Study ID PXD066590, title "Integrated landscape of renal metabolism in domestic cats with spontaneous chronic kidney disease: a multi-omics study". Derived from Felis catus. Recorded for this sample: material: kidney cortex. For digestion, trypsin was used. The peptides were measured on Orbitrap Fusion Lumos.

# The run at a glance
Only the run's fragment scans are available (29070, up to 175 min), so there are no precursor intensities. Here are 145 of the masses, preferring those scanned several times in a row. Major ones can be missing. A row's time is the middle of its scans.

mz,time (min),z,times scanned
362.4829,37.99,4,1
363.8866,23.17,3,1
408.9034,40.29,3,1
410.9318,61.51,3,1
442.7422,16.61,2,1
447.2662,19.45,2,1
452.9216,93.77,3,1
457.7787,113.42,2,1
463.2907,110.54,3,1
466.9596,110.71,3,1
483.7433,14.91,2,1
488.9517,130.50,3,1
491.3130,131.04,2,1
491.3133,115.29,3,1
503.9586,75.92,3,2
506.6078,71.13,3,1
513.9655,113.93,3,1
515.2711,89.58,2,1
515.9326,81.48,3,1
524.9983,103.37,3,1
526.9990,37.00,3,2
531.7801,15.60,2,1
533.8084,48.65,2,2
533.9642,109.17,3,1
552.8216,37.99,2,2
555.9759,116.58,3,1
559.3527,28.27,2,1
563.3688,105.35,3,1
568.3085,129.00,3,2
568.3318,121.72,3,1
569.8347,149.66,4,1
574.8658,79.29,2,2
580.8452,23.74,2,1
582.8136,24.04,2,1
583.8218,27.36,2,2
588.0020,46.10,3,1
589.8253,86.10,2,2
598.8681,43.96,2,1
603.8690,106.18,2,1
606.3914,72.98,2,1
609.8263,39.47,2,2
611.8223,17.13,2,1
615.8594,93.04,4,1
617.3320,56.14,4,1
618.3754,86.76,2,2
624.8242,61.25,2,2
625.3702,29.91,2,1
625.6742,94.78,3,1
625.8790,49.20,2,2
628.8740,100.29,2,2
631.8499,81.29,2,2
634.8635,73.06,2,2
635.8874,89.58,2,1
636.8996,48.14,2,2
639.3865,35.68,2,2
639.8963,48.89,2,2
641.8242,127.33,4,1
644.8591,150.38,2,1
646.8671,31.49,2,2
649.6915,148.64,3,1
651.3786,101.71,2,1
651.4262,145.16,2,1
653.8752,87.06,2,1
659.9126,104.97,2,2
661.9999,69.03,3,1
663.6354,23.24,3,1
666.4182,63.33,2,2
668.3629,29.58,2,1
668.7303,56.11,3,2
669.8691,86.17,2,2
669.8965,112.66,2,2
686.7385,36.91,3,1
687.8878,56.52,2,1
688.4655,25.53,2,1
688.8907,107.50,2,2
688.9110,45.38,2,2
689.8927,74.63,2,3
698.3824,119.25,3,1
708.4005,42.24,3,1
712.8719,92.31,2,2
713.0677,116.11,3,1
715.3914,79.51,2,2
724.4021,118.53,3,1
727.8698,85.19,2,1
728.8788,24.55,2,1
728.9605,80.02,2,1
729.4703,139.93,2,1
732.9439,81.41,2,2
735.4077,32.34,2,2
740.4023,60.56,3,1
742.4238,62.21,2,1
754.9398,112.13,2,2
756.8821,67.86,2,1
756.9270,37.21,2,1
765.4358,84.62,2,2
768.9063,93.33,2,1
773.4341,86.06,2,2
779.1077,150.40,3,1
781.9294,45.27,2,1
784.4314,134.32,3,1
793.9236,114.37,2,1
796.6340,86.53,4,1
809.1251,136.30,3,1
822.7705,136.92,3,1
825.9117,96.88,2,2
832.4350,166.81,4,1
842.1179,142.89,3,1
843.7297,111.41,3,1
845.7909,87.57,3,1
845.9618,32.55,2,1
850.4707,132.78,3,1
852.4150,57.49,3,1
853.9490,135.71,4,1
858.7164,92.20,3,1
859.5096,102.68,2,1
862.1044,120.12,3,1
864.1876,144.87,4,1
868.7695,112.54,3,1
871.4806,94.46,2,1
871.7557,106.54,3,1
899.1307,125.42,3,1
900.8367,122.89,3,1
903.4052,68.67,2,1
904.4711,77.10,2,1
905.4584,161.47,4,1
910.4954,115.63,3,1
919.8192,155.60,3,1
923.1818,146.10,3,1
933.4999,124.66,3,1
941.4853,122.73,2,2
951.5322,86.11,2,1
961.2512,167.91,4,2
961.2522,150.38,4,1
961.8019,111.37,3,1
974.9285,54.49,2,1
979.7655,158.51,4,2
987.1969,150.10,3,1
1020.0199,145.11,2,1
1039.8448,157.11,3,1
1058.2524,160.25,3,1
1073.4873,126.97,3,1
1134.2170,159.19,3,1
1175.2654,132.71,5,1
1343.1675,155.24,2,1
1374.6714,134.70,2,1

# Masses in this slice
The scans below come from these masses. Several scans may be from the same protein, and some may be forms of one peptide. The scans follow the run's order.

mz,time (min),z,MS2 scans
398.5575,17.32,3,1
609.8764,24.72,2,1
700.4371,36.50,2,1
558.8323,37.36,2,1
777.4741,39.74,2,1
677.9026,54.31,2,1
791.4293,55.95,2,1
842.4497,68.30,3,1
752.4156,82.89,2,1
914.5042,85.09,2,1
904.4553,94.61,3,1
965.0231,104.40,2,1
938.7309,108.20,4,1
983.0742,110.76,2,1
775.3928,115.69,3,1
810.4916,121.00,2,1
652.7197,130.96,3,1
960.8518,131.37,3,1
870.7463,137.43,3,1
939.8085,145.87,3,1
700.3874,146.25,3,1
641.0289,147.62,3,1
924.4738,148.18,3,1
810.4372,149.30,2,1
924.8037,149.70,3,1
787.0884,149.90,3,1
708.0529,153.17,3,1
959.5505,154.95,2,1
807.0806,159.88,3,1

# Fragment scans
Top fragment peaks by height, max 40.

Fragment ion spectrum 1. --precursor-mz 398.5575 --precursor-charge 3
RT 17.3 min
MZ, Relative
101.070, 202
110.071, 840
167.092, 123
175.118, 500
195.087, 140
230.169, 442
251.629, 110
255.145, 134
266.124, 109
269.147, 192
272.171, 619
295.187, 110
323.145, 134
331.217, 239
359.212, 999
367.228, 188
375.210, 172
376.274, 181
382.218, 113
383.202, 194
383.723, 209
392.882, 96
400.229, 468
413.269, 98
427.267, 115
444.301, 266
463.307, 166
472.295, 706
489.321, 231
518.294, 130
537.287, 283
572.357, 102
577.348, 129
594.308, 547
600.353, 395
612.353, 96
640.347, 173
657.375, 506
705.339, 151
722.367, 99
Annotated peaks: 101.070 Q immonium, 110.071 H immonium, 167.092 internal-GH-CO, 175.118 y1, 195.087 internal-GH, 230.169 cleaved tag, 255.145 y2-NH3, 266.124 internal-HQ, 269.147 y4 2+, 272.171 y2, 323.145 internal-QGH, 331.217 a1, 359.212 b1, 382.218 y3-H2O, 383.202 y3-NH3, 392.882 prec-NH3 3+, 400.229 y3, 444.301 a2, 472.295 b2, 537.287 y4, 572.357 a3, 594.308 y5, 600.353 b3, 640.347 b4-NH3, 657.375 b4, 705.339 y6-NH3, 722.367 y6
Candidate sequences:
#1 [TMT6plex]-EIQGHQPR | very high
Protein: Spectrin beta chain (SPTBN1, A0ABI7VRP5)

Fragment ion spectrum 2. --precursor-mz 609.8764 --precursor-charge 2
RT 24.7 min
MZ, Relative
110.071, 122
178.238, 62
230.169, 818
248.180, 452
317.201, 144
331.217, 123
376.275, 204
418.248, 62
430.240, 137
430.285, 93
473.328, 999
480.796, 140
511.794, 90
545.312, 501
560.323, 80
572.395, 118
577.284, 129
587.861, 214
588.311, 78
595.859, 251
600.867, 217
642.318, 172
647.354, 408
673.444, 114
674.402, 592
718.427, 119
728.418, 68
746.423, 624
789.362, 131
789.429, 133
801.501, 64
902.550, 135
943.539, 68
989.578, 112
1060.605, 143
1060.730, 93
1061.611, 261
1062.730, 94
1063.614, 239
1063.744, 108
Annotated peaks: 230.169 cleaved tag, 317.201 b1, 376.275 y1, 418.248 b2, 473.328 y2, 572.395 y3, 600.867 prec-H2O 2+, 647.354 b4, 673.444 y4, 718.427 a5, 728.418 b5-H2O, 746.423 b5, 801.501 y5, 902.550 y6
Candidate sequences:
#1 [TMT6plex]-STQTVPK[TMT6plex] | very high
Protein: Microtubule-associated protein (MAP4, A0ABI8AQL9)

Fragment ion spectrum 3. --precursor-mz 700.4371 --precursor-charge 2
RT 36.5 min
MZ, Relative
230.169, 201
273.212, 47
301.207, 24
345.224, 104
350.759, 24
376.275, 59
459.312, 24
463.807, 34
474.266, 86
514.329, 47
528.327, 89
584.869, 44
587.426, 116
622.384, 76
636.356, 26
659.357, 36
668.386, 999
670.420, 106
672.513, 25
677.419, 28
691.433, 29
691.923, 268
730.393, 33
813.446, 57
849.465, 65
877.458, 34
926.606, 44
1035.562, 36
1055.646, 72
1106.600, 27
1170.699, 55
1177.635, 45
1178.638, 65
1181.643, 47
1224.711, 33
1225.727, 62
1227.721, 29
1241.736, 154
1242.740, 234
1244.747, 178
Annotated peaks: 230.169 cleaved tag, 345.224 y3, 463.807 b4 2+, 474.266 y4, 528.327 b5 2+, 584.869 b6 2+, 587.426 b1, 672.513 a2, 691.433 prec-H2O 2+, 691.923 prec-NH3 2+, 813.446 y7, 926.606 b4, 1055.646 b5
Candidate sequences:
#1 [TMT6plex]-K[TMT6plex]LPEELGR | very high
Protein: Spectrin beta chain (SPTBN1, A0ABI7VRP5)

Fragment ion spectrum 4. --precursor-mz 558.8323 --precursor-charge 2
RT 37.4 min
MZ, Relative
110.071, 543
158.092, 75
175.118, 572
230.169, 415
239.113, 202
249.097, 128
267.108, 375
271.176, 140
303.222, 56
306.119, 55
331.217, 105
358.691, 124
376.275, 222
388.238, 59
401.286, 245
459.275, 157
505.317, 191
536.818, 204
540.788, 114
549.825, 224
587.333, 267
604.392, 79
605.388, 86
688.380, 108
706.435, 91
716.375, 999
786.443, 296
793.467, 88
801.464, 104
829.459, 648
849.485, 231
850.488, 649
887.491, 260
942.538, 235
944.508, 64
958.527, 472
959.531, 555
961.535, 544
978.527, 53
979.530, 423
Annotated peaks: 158.092 y1-NH3, 175.118 y1, 230.169 cleaved tag, 271.176 y2-NH3, 303.222 a1, 331.217 b1, 388.238 b2, 401.286 y3, 459.275 b3, 549.825 prec-H2O 2+, 587.333 b4, 688.380 a5, 716.375 b5, 786.443 y7, 801.464 a6, 829.459 b6, 942.538 b7
Candidate sequences:
#1 [TMT6plex]-TGAQELLR | very high
Protein: Gelsolin (GSN, A0ABI7X3H6)

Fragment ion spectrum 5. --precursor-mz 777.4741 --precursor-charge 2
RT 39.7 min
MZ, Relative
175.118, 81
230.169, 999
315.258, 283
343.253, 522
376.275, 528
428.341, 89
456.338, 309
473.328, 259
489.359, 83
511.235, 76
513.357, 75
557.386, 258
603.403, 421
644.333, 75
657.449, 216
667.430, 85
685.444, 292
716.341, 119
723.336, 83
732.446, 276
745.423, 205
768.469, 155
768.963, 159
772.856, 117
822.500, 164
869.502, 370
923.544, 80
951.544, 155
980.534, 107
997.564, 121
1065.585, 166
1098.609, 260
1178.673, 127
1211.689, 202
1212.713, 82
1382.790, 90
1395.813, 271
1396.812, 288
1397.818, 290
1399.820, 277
Annotated peaks: 230.169 cleaved tag, 315.258 a1, 343.253 b1, 376.275 y1, 428.341 a2, 456.338 b2, 489.359 y2, 557.386 b3, 603.403 y3, 657.449 a4, 667.430 b4-H2O, 685.444 b4, 732.446 y4, 768.469 prec-H2O 2+, 768.963 prec-NH3 2+, 822.500 b5, 869.502 y5, 923.544 a6, 951.544 b6, 980.534 y6-NH3, 997.564 y6, 1065.585 b7, 1098.609 y7, 1178.673 b8, 1211.689 y8
Candidate sequences:
#1 [TMT6plex]-LLTQHENIK[TMT6plex] | very high
Protein: Spectrin beta chain (SPTBN1, A0ABI7VRP5)

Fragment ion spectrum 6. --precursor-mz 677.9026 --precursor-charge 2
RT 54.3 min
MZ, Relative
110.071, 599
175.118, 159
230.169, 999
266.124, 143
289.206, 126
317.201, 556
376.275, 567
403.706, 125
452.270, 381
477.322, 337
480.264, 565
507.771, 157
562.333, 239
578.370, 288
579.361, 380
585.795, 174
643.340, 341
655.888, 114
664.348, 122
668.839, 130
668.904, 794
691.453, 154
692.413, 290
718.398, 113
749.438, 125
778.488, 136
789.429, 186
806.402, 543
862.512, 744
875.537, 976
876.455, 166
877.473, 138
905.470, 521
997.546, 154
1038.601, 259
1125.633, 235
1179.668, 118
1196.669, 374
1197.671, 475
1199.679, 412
Annotated peaks: 230.169 cleaved tag, 289.206 a1, 317.201 b1, 376.275 y1, 452.270 a2, 477.322 y2, 480.264 b2, 578.370 y3, 664.348 b4, 691.453 y4, 778.488 y5, 875.537 y6, 1038.601 y7
Candidate sequences:
#1 [TMT6plex]-SYPSLTTK[TMT6plex] | very high
Protein: 116 kDa U5 small nuclear ribonucleoprotein component (EFTUD2, A0ABI7WSW4)

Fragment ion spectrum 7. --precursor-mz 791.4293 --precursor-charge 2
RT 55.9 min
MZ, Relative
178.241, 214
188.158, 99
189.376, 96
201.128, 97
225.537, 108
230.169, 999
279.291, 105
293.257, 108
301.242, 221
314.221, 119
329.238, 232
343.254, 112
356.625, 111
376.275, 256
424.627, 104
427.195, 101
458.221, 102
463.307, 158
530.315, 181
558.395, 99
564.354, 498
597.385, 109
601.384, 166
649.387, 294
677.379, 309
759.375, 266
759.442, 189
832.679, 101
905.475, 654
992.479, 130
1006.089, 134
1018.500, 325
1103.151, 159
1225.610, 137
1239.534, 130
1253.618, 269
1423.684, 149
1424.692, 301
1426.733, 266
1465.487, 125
Annotated peaks: 230.169 cleaved tag, 301.242 a1, 329.238 b1, 376.275 y1, 463.307 y2, 530.315 b4, 564.354 y3, 649.387 a5, 677.379 b5, 905.475 y6, 1018.500 b8, 1253.618 y10
Candidate sequences:
#1 [TMT6plex]-VSGGFPEDTSK[TMT6plex] | very high
Protein: Syntaxin-7 (STX7, A0ABI7XLM4)

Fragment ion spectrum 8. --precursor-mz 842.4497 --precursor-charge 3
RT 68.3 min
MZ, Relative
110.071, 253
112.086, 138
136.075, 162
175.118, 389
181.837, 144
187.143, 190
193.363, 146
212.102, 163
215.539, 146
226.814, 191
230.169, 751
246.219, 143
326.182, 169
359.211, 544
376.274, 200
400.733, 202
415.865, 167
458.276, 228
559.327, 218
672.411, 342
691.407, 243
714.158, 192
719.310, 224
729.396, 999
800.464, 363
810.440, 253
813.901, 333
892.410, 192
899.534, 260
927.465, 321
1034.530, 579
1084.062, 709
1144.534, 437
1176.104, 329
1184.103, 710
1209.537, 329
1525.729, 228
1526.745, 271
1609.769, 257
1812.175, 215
Annotated peaks: 112.086 R-NH3 immonium, 175.118 y1, 230.169 cleaved tag, 359.211 b1, 458.276 b2, 559.327 b3, 672.411 b4, 691.407 b11 2+, 719.310 y6, 800.464 b5, 813.901 y15 2+, 899.534 b6, 927.465 y17 2+, 1034.530 y19 2+, 1084.062 y20 2+, 1144.534 y10, 1176.104 b20 2+, 1609.769 y15-NH3
Candidate sequences:
#1 [TMT6plex]-EVTIQVPAGTRPISQPC[Carbamidomethyl]ASER | high
Protein: VWFA domain-containing protein (VWA8, A0ABI7Y807)

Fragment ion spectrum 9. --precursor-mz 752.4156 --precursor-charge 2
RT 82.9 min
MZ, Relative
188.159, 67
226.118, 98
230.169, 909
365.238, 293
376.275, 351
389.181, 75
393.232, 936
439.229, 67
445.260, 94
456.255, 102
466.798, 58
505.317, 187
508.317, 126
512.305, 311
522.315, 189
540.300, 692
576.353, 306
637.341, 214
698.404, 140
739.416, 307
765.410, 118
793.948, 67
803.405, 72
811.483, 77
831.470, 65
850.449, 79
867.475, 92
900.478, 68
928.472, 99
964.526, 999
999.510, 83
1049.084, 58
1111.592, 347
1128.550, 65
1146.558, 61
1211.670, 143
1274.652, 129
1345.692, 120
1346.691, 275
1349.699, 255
Annotated peaks: 226.118 internal-PQ, 230.169 cleaved tag, 365.238 a1, 376.275 y1, 389.181 internal-PQY, 393.232 b1, 505.317 y2, 512.305 a2, 540.300 b2, 576.353 y3, 739.416 y4, 765.410 b4, 850.449 y5-NH3, 867.475 y5, 900.478 a5, 928.472 b5, 964.526 y6, 999.510 b6, 1111.592 y7, 1128.550 b7
Candidate sequences:
#1 [TMT6plex]-YFPQYAEK[TMT6plex] | very high
Protein: Omega-amidase NIT2 (NIT2, A0ABI7X8I0)

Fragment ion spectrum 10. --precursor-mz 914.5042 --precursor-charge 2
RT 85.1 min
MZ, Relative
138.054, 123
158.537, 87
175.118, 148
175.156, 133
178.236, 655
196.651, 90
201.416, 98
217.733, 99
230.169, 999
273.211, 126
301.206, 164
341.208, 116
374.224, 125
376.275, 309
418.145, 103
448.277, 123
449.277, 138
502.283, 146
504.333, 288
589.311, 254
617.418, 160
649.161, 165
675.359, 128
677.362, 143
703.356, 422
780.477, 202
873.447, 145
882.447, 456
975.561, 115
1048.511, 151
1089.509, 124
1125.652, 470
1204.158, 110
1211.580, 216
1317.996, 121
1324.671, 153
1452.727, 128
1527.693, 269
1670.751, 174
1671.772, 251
Annotated peaks: 230.169 cleaved tag, 374.224 b2, 376.275 y1, 502.283 b3, 504.333 y2, 589.311 b4, 617.418 y3, 675.359 a5, 703.356 b5, 780.477 y4, 1048.511 b8, 1125.652 y7, 1211.580 b9, 1324.671 b10, 1452.727 b11
Candidate sequences:
#1 [TMT6plex]-SGQSNPTFYLQK[TMT6plex] | very high
Protein: Acyl-CoA dehydrogenase family member 11 (ACAD11, A0ABI8A4X9)

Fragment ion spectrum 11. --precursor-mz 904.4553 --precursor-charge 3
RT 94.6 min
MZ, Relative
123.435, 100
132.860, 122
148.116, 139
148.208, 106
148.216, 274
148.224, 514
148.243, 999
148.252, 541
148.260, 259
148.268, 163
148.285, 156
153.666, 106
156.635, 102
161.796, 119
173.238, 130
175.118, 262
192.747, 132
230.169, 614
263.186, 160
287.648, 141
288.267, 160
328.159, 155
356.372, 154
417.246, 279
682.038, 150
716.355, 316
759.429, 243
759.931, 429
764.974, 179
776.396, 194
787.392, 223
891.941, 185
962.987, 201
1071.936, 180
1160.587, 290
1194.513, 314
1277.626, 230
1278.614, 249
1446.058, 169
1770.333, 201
Annotated peaks: 175.118 y1, 230.169 cleaved tag, 417.246 y3, 716.355 y6, 759.429 y11 2+, 759.931 y11 2+ M+1, 776.396 b10 2+, 787.392 y7, 962.987 b13 2+, 1160.587 y10, 1194.513 b9
Candidate sequences:
#1 [TMT6plex]-SMEQ[Deamidated]VC[Carbamidomethyl]GGDK[TMT6plex]PYIAPSDLER | very low
#2 [TMT6plex]-SMEQVC[Carbamidomethyl]GGDK[TMT6plex]PYIAPSDLER isolated at M+1 | very low
Protein: GB1/RHD3-type G domain-containing protein (ATL2, A0ABI7XFV2), if the peptide is right

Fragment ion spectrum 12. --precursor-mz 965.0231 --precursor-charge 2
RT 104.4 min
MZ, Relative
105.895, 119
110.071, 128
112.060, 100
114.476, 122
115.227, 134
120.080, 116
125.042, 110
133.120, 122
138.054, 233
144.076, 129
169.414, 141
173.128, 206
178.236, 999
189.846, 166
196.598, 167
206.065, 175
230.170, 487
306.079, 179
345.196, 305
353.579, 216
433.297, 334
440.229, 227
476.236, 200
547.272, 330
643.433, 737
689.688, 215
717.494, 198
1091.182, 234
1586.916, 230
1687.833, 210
Annotated peaks: 230.170 cleaved tag, 345.196 b1, 433.297 y2, 476.236 b2, 547.272 b3, 643.433 y4
Candidate sequences:
#1 [TMT6plex]-DMAPSPETEVPLGK[TMT6plex] | high
Protein: Microtubule-associated protein (MAP4, A0ABI8AQL9)

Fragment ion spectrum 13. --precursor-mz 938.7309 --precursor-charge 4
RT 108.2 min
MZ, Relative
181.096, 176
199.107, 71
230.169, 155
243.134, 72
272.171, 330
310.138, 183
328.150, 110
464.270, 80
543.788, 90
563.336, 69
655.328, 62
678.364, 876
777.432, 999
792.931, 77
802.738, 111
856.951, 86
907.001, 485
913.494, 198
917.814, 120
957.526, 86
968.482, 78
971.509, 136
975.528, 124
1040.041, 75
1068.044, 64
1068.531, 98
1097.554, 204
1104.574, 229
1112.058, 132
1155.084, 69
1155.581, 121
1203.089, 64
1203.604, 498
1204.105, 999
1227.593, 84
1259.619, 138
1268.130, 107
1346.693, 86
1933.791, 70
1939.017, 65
Annotated peaks: 181.096 internal-PT-H2O, 199.107 internal-PT, 230.169 cleaved tag, 243.134 internal-EL, 272.171 y2, 310.138 internal-PTE-H2O, 328.150 internal-PTE, 464.270 b2, 563.336 b3, 678.364 b4, 777.432 b5, 802.738 y20 3+, 856.951 y13 2+, 913.494 y14 2+, 957.526 b7-H2O, 975.528 b7, 1068.044 y17 2+, 1097.554 y10, 1104.574 b8, 1155.084 y19 2+, 1155.581 y19 2+ M+1, 1203.604 y20 2+, 1204.105 y20 2+ M+1, 1259.619 y21-NH3 2+, 1268.130 y21 2+, 1346.693 b10
Candidate sequences:
#1 [TMT6plex]-YAVDVPTELEPSSGHDLEK[TMT6plex]EPATQEVAEPR | high
Protein: LRR binding FLII interacting protein 1 (LRRFIP1, A0ABI7WZS2)

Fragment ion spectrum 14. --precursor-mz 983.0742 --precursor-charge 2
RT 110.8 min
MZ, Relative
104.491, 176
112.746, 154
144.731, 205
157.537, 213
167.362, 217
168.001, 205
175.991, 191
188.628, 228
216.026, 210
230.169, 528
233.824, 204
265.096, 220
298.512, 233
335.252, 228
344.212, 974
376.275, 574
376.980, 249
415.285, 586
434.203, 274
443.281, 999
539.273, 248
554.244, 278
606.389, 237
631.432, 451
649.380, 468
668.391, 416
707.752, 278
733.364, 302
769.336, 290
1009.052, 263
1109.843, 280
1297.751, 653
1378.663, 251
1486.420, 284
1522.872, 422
Annotated peaks: 230.169 cleaved tag, 344.212 b1, 376.275 y1, 415.285 a2, 443.281 b2, 554.244 internal-PPETE, 631.432 y4, 649.380 y10 2+, 668.391 b4, 1297.751 y10, 1522.872 y12
Candidate sequences:
#1 [TMT6plex]-NVPQPPETEIALAK[TMT6plex] | high
Protein: Microtubule-associated protein (MAP4, A0ABI8AQL9)

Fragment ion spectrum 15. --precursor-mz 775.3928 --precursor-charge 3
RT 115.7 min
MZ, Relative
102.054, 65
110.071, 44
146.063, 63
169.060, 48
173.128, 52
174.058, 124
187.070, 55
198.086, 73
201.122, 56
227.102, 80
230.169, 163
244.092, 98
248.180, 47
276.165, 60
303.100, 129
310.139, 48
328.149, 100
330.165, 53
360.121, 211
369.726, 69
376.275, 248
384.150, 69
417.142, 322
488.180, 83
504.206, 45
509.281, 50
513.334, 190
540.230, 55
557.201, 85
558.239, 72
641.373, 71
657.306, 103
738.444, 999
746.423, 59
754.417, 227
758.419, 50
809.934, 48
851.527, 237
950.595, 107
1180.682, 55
Annotated peaks: 102.054 E immonium, 110.071 H immonium, 146.063 a1, 169.060 internal-EG-H2O, 173.128 internal-SL-CO, 174.058 b1, 187.070 internal-EG, 201.122 internal-SL, 227.102 internal-EP, 230.169 cleaved tag, 244.092 internal-EGG, 303.100 b2, 310.139 internal-PET-H2O, 328.149 internal-PET, 330.165 internal-SLE, 360.121 b3, 369.726 y4 2+, 376.275 y1, 417.142 b4, 488.180 b5, 513.334 y2, 557.201 b6-H2O, 558.239 internal-PETTE, 641.373 y9 2+, 657.306 internal-PETTEV, 738.444 y4, 754.417 y11 2+, 809.934 y12-H2O 2+, 851.527 y5, 950.595 y6, 1180.682 y8
Candidate sequences:
#1 [Acetyl]-MEGGASLEPETTEVLPQHK[TMT6plex] | very high
Protein: Acyl-CoA dehydrogenase family member 11 (ACAD11, A0ABI8A4X9)

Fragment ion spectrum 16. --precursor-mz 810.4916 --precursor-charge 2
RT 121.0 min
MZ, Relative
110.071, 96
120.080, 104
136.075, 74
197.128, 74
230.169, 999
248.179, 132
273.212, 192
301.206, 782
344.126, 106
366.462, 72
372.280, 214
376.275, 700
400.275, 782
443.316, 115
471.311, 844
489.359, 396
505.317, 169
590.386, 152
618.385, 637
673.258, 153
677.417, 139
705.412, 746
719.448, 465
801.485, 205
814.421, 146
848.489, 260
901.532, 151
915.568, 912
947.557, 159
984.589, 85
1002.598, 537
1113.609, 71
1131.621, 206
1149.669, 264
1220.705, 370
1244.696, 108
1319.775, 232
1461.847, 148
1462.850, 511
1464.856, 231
Annotated peaks: 120.080 F immonium, 197.128 internal-PV, 230.169 cleaved tag, 273.212 a1, 301.206 b1, 372.280 a2, 376.275 y1, 400.275 b2, 443.316 a3, 471.311 b3, 489.359 y2, 590.386 a4, 618.385 b4, 677.417 a5, 705.412 b5, 719.448 y4, 801.485 prec-H2O 2+, 901.532 b7, 915.568 y6, 1113.609 b9-H2O, 1131.621 b9, 1149.669 y8, 1220.705 y9, 1244.696 b10, 1319.775 y10
Candidate sequences:
#1 [TMT6plex]-AVAFSPVTELK[TMT6plex] | very high
Protein: ATP-dependent 6-phosphofructokinase (PFKL, A0ABI7XWV2)

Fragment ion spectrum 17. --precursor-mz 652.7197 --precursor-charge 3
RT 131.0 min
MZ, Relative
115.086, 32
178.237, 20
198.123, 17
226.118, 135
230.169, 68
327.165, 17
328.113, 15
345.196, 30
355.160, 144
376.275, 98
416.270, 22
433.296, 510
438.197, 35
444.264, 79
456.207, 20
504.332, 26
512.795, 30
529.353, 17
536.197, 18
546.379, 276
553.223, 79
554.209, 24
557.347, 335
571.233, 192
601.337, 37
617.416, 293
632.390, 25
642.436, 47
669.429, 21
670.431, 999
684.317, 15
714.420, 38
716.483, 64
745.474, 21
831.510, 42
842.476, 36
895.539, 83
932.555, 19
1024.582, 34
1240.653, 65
Annotated peaks: 198.123 internal-PQ-CO, 226.118 internal-PQ, 230.169 cleaved tag, 345.196 b1, 355.160 internal-PQE, 376.275 y1, 416.270 a2, 433.296 y2, 444.264 b2, 456.207 internal-PQET, 529.353 a3, 546.379 y3, 557.347 b3, 571.233 internal-PQETD, 617.416 y4, 642.436 a4, 670.431 b4, 716.483 y5, 831.510 y6, 895.539 b6, 932.555 y7, 1024.582 b7, 1240.653 b9
Candidate sequences:
#1 [TMT6plex]-DVLLPQETDVALGK[TMT6plex] | very high
Protein: Microtubule-associated protein (MAP4, A0ABI8AQL9)

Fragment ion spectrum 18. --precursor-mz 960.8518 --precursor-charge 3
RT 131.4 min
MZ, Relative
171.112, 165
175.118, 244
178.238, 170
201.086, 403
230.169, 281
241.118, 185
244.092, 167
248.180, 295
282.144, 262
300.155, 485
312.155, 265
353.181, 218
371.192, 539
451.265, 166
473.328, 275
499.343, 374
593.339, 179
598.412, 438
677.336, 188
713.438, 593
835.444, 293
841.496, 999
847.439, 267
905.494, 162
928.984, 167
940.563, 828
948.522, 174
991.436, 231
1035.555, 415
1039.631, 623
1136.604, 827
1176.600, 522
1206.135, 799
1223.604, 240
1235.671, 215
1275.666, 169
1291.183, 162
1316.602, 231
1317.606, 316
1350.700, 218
Annotated peaks: -
Candidate sequences: none found

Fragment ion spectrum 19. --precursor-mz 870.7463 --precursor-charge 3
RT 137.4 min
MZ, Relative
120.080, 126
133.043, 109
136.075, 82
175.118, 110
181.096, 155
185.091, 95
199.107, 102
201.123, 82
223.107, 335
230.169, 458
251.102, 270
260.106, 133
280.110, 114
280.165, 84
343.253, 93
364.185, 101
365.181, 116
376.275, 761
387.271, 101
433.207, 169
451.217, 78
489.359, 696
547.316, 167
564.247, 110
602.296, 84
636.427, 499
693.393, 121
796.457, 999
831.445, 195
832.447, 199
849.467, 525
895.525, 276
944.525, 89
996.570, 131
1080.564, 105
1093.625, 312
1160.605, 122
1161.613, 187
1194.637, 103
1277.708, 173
Annotated peaks: -
Candidate sequences: no reliable match

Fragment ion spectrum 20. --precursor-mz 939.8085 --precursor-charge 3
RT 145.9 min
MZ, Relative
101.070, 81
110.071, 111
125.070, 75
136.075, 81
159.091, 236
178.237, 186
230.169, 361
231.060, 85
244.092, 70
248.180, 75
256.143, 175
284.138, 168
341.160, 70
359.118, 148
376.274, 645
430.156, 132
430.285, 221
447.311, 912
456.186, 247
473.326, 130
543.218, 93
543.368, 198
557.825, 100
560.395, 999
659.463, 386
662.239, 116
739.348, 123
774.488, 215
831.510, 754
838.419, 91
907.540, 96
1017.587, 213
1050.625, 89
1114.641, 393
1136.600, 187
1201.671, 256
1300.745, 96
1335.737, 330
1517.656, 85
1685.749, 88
Annotated peaks: 101.070 Q immonium, 110.071 H immonium, 136.075 Y immonium, 159.091 W immonium, 230.169 cleaved tag, 231.060 b2, 244.092 internal-DQ, 256.143 internal-PW-CO, 284.138 internal-PW, 341.160 internal-PWG, 359.118 b3, 376.274 y1, 430.156 b4, 430.285 y2-NH3, 447.311 y2, 456.186 internal-PWGD, 543.368 y3-NH3, 557.825 y8 2+, 560.395 y3, 659.463 y4, 662.239 b6-H2O, 774.488 y5, 831.510 y6, 1017.587 y7, 1114.641 y8, 1201.671 y9, 1300.745 y10, 1517.656 b14, 1685.749 b16-H2O
Candidate sequences:
#1 DDQASYVAWGHSTVVSPWGDVLAK[TMT6plex] | very high
Protein: Omega-amidase NIT2 (NIT2, A0ABI7X8I0)

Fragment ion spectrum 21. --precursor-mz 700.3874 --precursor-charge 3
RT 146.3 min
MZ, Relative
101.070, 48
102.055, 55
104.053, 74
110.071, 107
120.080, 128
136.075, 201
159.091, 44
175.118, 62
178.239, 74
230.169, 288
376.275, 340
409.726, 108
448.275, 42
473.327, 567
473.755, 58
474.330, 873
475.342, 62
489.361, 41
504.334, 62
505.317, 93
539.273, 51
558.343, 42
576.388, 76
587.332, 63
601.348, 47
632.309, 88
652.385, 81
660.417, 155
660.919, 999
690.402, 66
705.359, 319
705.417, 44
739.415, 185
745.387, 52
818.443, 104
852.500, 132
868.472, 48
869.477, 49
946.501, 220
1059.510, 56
Annotated peaks: 101.070 Q immonium, 102.055 E immonium, 104.053 M immonium, 120.080 F immonium, 230.169 cleaved tag, 376.275 y1, 505.317 y2, 652.385 y3, 705.359 b5, 739.415 y4, 818.443 b6, 852.500 y5, 946.501 b7
Candidate sequences:
#1 [TMT6plex]-ATTSDLQMAVLSFEK[TMT6plex] | very high
Protein: Ubiquitin-activating enzyme E1 C-terminal domain-containing protein (UBA6, A0ABI7XLC8)

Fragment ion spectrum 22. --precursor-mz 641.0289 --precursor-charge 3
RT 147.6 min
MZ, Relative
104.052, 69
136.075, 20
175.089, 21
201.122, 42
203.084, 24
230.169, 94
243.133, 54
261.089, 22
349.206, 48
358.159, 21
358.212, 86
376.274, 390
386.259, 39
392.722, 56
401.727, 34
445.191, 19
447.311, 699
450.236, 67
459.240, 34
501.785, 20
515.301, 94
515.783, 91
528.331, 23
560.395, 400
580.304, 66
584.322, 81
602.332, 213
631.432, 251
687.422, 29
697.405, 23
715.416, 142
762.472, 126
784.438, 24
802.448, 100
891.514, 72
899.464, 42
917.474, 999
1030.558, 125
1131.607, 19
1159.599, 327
Annotated peaks: 104.052 M immonium, 175.089 internal-MA-CO, 201.122 internal-SL, 203.084 internal-MA, 230.169 cleaved tag, 243.133 internal-IE, 261.089 internal-EM, 358.159 internal-DIE, 376.274 y1, 386.259 b2, 445.191 internal-SDIE, 447.311 y2, 515.301 b3, 560.395 y3, 584.322 b4-H2O, 602.332 b4, 631.432 y4, 687.422 a5, 697.405 b5-H2O, 715.416 b5, 762.472 y5, 784.438 b6-H2O, 802.448 b6, 891.514 y6, 899.464 b7-H2O, 917.474 b7, 1030.558 b8, 1131.607 a9, 1159.599 b9
Candidate sequences:
#1 [TMT6plex]-GVESLSDIEMALAK[TMT6plex] | very high
Protein: Microtubule-associated protein (MAP4, A0ABI8AQL9)

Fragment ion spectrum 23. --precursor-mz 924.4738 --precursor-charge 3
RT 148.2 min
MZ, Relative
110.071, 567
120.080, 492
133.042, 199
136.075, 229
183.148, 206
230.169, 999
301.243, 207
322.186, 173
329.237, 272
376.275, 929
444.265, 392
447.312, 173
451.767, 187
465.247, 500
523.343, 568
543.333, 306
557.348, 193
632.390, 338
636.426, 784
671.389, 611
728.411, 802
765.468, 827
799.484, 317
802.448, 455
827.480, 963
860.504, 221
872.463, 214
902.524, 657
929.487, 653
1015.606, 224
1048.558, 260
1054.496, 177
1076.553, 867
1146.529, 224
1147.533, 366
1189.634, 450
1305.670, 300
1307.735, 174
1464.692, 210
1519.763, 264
Annotated peaks: 110.071 H immonium, 120.080 F immonium, 133.042 C(cam) immonium, 136.075 Y immonium, 230.169 cleaved tag, 301.243 a1, 329.237 b1, 376.275 y1, 444.265 b2, 451.767 y5 2+, 523.343 y2, 557.348 b3, 636.426 y3, 671.389 b4, 765.468 y4, 872.463 b6, 902.524 y5, 929.487 b7, 1015.606 y6, 1048.558 a8, 1076.553 b8, 1189.634 b9, 1464.692 b11
Candidate sequences:
#1 [TMT6plex]-VDLNSNGFIC[Carbamidomethyl]DYELHELFK[TMT6plex] | very high
Protein: Plastin-3 (PLS3, A0ABI7VY50)

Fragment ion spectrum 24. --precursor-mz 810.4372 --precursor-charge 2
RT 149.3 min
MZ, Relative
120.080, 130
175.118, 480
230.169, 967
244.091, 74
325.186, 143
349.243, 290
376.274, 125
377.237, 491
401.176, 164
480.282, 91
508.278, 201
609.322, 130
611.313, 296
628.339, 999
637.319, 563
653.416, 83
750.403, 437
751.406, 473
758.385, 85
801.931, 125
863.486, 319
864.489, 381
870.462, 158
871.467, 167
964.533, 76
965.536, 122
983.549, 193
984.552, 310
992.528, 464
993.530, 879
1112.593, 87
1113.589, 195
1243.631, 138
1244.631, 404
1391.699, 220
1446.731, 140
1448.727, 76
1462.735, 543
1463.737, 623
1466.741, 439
Annotated peaks: 120.080 F immonium, 175.118 y1, 230.169 cleaved tag, 244.091 internal-NE, 325.186 internal-PLN, 349.243 a1, 377.237 b1, 401.176 y3-NH3, 480.282 a2, 508.278 b2, 609.322 a3, 611.313 y5-NH3, 628.339 y5, 637.319 b3, 750.403 b4, 863.486 b5, 870.462 y7, 871.467 y7 M+1, 964.533 a6, 965.536 y8-H2O, 983.549 y8, 992.528 b6, 1112.593 y9, 1243.631 y10
Candidate sequences:
#1 [TMT6plex]-FMELLEPLNER | very high
Protein: Spectrin beta chain (SPTBN1, A0ABI7VRP5)

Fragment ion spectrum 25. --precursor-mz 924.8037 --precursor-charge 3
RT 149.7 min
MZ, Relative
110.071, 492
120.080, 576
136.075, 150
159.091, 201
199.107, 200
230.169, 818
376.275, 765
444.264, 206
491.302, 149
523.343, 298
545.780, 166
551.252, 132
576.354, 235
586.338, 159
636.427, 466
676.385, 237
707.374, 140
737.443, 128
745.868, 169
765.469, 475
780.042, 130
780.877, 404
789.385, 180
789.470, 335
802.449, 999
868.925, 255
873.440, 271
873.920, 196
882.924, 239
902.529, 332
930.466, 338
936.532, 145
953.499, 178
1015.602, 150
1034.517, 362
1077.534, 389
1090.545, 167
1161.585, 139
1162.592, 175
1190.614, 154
Relative to scan 23, this peptide measures about 0.99 Da heavier. Recurring here: that scan's b2, y1, y2, y3, y4, y5 and y6. Shifted by that mass: that scan's b6 to 873.440, b7 to 930.466, b8 to 1077.534, b9 to 1190.614.
Annotated peaks: 110.071 H immonium, 120.080 F immonium, 136.075 Y immonium, 230.169 cleaved tag, 376.275 y1, 444.264 b2, 523.343 y2, 636.427 y3, 765.469 y4, 873.440 b6, 902.529 y5, 930.466 b7, 1015.602 y6, 1077.534 b8, 1190.614 b9
Candidate sequences:
#1 [TMT6plex]-VDLNSN[Deamidated]GFIC[Carbamidomethyl]DYELHELFK[TMT6plex] | high
#2 [TMT6plex]-VDLN[Deamidated]SNGFIC[Carbamidomethyl]DYELHELFK[TMT6plex] | very low
Protein: Plastin-3 (PLS3, A0ABI7VY50)

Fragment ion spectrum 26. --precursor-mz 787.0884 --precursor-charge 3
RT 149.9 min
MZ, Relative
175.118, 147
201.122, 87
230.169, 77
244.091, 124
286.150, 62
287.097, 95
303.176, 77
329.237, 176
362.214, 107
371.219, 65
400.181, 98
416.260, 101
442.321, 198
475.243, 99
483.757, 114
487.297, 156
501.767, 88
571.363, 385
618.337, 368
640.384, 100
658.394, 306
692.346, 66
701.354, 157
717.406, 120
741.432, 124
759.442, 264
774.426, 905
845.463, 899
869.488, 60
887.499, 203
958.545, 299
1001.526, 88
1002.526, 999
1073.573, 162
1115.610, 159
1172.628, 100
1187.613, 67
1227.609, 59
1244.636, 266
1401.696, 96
Annotated peaks: 175.118 y1, 230.169 cleaved tag, 244.091 internal-QD, 286.150 y2-NH3, 287.097 internal-GND, 303.176 y2, 329.237 b1, 400.181 internal-DLGN, 416.260 y3, 442.321 b2, 487.297 y4, 571.363 b3, 618.337 y5, 640.384 b4-H2O, 658.394 b4, 717.406 y6, 741.432 b5-H2O, 759.442 b5, 774.426 y7, 845.463 y8, 869.488 b6-H2O, 887.499 b6, 958.545 y9, 1002.526 b7, 1073.573 y10, 1115.610 b8, 1172.628 b9, 1187.613 y11, 1227.609 y12-NH3, 1244.636 y12, 1401.696 b11
Candidate sequences:
#1 [TMT6plex]-VIESTQDLGNDLAGVMALQR | very high
Protein: Spectrin beta chain (SPTBN1, A0ABI7VRP5)

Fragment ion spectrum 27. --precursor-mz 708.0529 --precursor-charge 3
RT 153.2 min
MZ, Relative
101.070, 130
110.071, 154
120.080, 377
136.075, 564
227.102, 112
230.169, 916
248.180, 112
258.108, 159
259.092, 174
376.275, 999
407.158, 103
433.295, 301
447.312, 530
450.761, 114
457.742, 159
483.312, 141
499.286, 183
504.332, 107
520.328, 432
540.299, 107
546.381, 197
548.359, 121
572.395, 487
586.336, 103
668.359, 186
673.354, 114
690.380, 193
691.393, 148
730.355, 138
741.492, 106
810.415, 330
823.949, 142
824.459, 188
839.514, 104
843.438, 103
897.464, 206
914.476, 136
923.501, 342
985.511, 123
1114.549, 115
Annotated peaks: 101.070 Q immonium, 120.080 F immonium, 230.169 cleaved tag, 376.275 y1, 447.312 y2, 548.359 y3, 730.355 b4, 843.438 b5, 914.476 b6, 985.511 b7, 1114.549 b8
Candidate sequences:
#1 [TMT6plex]-N[Deamidated]QEQLAAELAEFTAK[TMT6plex] | high
#2 [TMT6plex]-NQEQ[Deamidated]LAAELAEFTAK[TMT6plex] | very low
#3 [TMT6plex]-NQ[Deamidated]EQLAAELAEFTAK[TMT6plex] | very low
Protein: FERM domain-containing protein (RDX, A0ABI7XKC6)

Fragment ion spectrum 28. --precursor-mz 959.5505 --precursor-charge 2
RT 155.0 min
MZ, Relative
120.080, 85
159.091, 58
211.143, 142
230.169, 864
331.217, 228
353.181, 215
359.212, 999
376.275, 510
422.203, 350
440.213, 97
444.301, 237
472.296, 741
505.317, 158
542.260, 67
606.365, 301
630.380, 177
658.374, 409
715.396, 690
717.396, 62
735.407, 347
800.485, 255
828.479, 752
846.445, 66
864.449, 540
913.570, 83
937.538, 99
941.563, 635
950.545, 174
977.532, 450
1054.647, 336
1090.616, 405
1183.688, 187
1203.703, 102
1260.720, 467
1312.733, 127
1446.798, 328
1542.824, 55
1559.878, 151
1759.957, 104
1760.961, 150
Annotated peaks: 159.091 W immonium, 230.169 cleaved tag, 331.217 a1, 359.212 b1, 376.275 y1, 444.301 a2, 472.296 b2, 505.317 y2, 606.365 y3, 630.380 a3, 658.374 b3, 715.396 b4, 717.396 y4-H2O, 735.407 y4, 800.485 a5, 828.479 b5, 846.445 y5-H2O, 864.449 y5, 913.570 a6, 941.563 b6, 950.545 prec-H2O 2+, 977.532 y6, 1054.647 b7, 1090.616 y7, 1183.688 b8, 1203.703 y8, 1260.720 y9, 1312.733 b9, 1446.798 y10, 1542.824 b11, 1559.878 y11
Candidate sequences:
#1 [TMT6plex]-ELWGLLIEETEK[TMT6plex] | very high
Protein: Spectrin beta chain (SPTBN1, A0ABI7VRP5)

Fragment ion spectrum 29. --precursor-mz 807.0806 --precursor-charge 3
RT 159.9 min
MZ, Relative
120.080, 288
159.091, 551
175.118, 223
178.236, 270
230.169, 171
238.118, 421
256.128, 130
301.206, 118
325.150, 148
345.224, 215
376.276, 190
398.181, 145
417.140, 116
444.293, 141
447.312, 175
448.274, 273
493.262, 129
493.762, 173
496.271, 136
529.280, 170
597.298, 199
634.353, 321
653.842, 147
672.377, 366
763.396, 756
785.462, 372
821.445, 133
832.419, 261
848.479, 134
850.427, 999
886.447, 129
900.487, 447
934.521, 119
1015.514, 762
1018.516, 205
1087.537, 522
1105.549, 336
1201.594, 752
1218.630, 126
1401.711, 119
Annotated peaks: 120.080 F immonium, 159.091 W immonium, 175.118 y1, 230.169 cleaved tag, 238.118 internal-SPA-H2O, 256.128 internal-SPA, 301.206 b1, 345.224 y3, 417.140 internal-WDD, 444.293 y4, 448.274 b2, 634.353 b3, 672.377 y6, 763.396 b4, 785.462 y7, 832.419 b5-H2O, 850.427 b5, 900.487 y8, 1015.514 y9, 1018.516 b7, 1087.537 b8-H2O, 1105.549 b8, 1201.594 y10, 1218.630 b9, 1401.711 y12
Candidate sequences:
#1 [TMT6plex]-AFWESPASIWDDINNVGLR | very high
Protein: Dehydrogenase/reductase 1 (DHRS1, A0ABI8A5J3)

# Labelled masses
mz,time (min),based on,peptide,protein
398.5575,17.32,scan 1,[TMT6plex]-EIQGHQPR,SPTBN1
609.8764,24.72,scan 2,[TMT6plex]-STQTVPK[TMT6plex],MAP4
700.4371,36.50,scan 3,[TMT6plex]-K[TMT6plex]LPEELGR,SPTBN1
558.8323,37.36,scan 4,[TMT6plex]-TGAQELLR,GSN
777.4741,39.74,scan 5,[TMT6plex]-LLTQHENIK[TMT6plex],SPTBN1
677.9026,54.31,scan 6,[TMT6plex]-SYPSLTTK[TMT6plex],EFTUD2
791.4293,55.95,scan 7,[TMT6plex]-VSGGFPEDTSK[TMT6plex],STX7
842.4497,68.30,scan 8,[TMT6plex]-EVTIQVPAGTRPISQPC[Carbamidomethyl]ASER,VWA8
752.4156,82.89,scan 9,[TMT6plex]-YFPQYAEK[TMT6plex],NIT2
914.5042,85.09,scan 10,[TMT6plex]-SGQSNPTFYLQK[TMT6plex],ACAD11
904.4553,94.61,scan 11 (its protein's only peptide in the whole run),[TMT6plex]-SMEQ[Deamidated]VC[Carbamidomethyl]GGDK[TMT6plex]PYIAPSDLER (only a guess),"ATL2, if the peptide is right (rests on one peptide)"
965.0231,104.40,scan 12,[TMT6plex]-DMAPSPETEVPLGK[TMT6plex],MAP4
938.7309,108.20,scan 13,[TMT6plex]-YAVDVPTELEPSSGHDLEK[TMT6plex]EPATQEVAEPR,LRRFIP1
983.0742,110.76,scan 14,[TMT6plex]-NVPQPPETEIALAK[TMT6plex],MAP4
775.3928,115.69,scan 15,[Acetyl]-MEGGASLEPETTEVLPQHK[TMT6plex],ACAD11
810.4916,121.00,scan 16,[TMT6plex]-AVAFSPVTELK[TMT6plex],PFKL
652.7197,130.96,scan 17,[TMT6plex]-DVLLPQETDVALGK[TMT6plex],MAP4
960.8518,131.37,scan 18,unknown,-
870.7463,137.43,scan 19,unknown,-
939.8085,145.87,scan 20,DDQASYVAWGHSTVVSPWGDVLAK[TMT6plex],NIT2
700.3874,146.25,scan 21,[TMT6plex]-ATTSDLQMAVLSFEK[TMT6plex],UBA6
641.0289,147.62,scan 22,[TMT6plex]-GVESLSDIEMALAK[TMT6plex],MAP4
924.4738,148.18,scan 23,[TMT6plex]-VDLNSNGFIC[Carbamidomethyl]DYELHELFK[TMT6plex],PLS3
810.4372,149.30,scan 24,[TMT6plex]-FMELLEPLNER,SPTBN1
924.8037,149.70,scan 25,[TMT6plex]-VDLNSN[Deamidated]GFIC[Carbamidomethyl]DYELHELFK[TMT6plex] (site uncertain),PLS3
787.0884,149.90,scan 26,[TMT6plex]-VIESTQDLGNDLAGVMALQR,SPTBN1
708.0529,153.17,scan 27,[TMT6plex]-N[Deamidated]QEQLAAELAEFTAK[TMT6plex] (site uncertain),RDX
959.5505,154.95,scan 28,[TMT6plex]-ELWGLLIEETEK[TMT6plex],SPTBN1
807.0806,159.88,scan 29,[TMT6plex]-AFWESPASIWDDINNVGLR,DHRS1

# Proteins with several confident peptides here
- Scans 1, 3, 5, 24, 26 and 28: 6 peptides of Spectrin beta chain (SPTBN1, A0ABI7VRP5). These scans cover residues 964-983, 1087-1095, 1454-1464, 1520-1527, 1559-1570 and 1814-1821 of its 2351 residues.
- Scans 2, 12, 14, 17 and 22: 5 peptides of Microtubule-associated protein (MAP4, A0ABI8AQL9). These scans cover residues 386-399, 468-495, 524-537 and 786-792 of its 1134 residues.
- Scans 9 and 20: 2 peptides of Omega-amidase NIT2 (NIT2, A0ABI7X8I0). These scans cover residues 51-58 and 209-232 of its 274 residues.
- Scans 10 and 15: 2 peptides of Acyl-CoA dehydrogenase family member 11 (ACAD11, A0ABI8A4X9). These scans cover residues 1-19 and 51-62 of its 781 residues.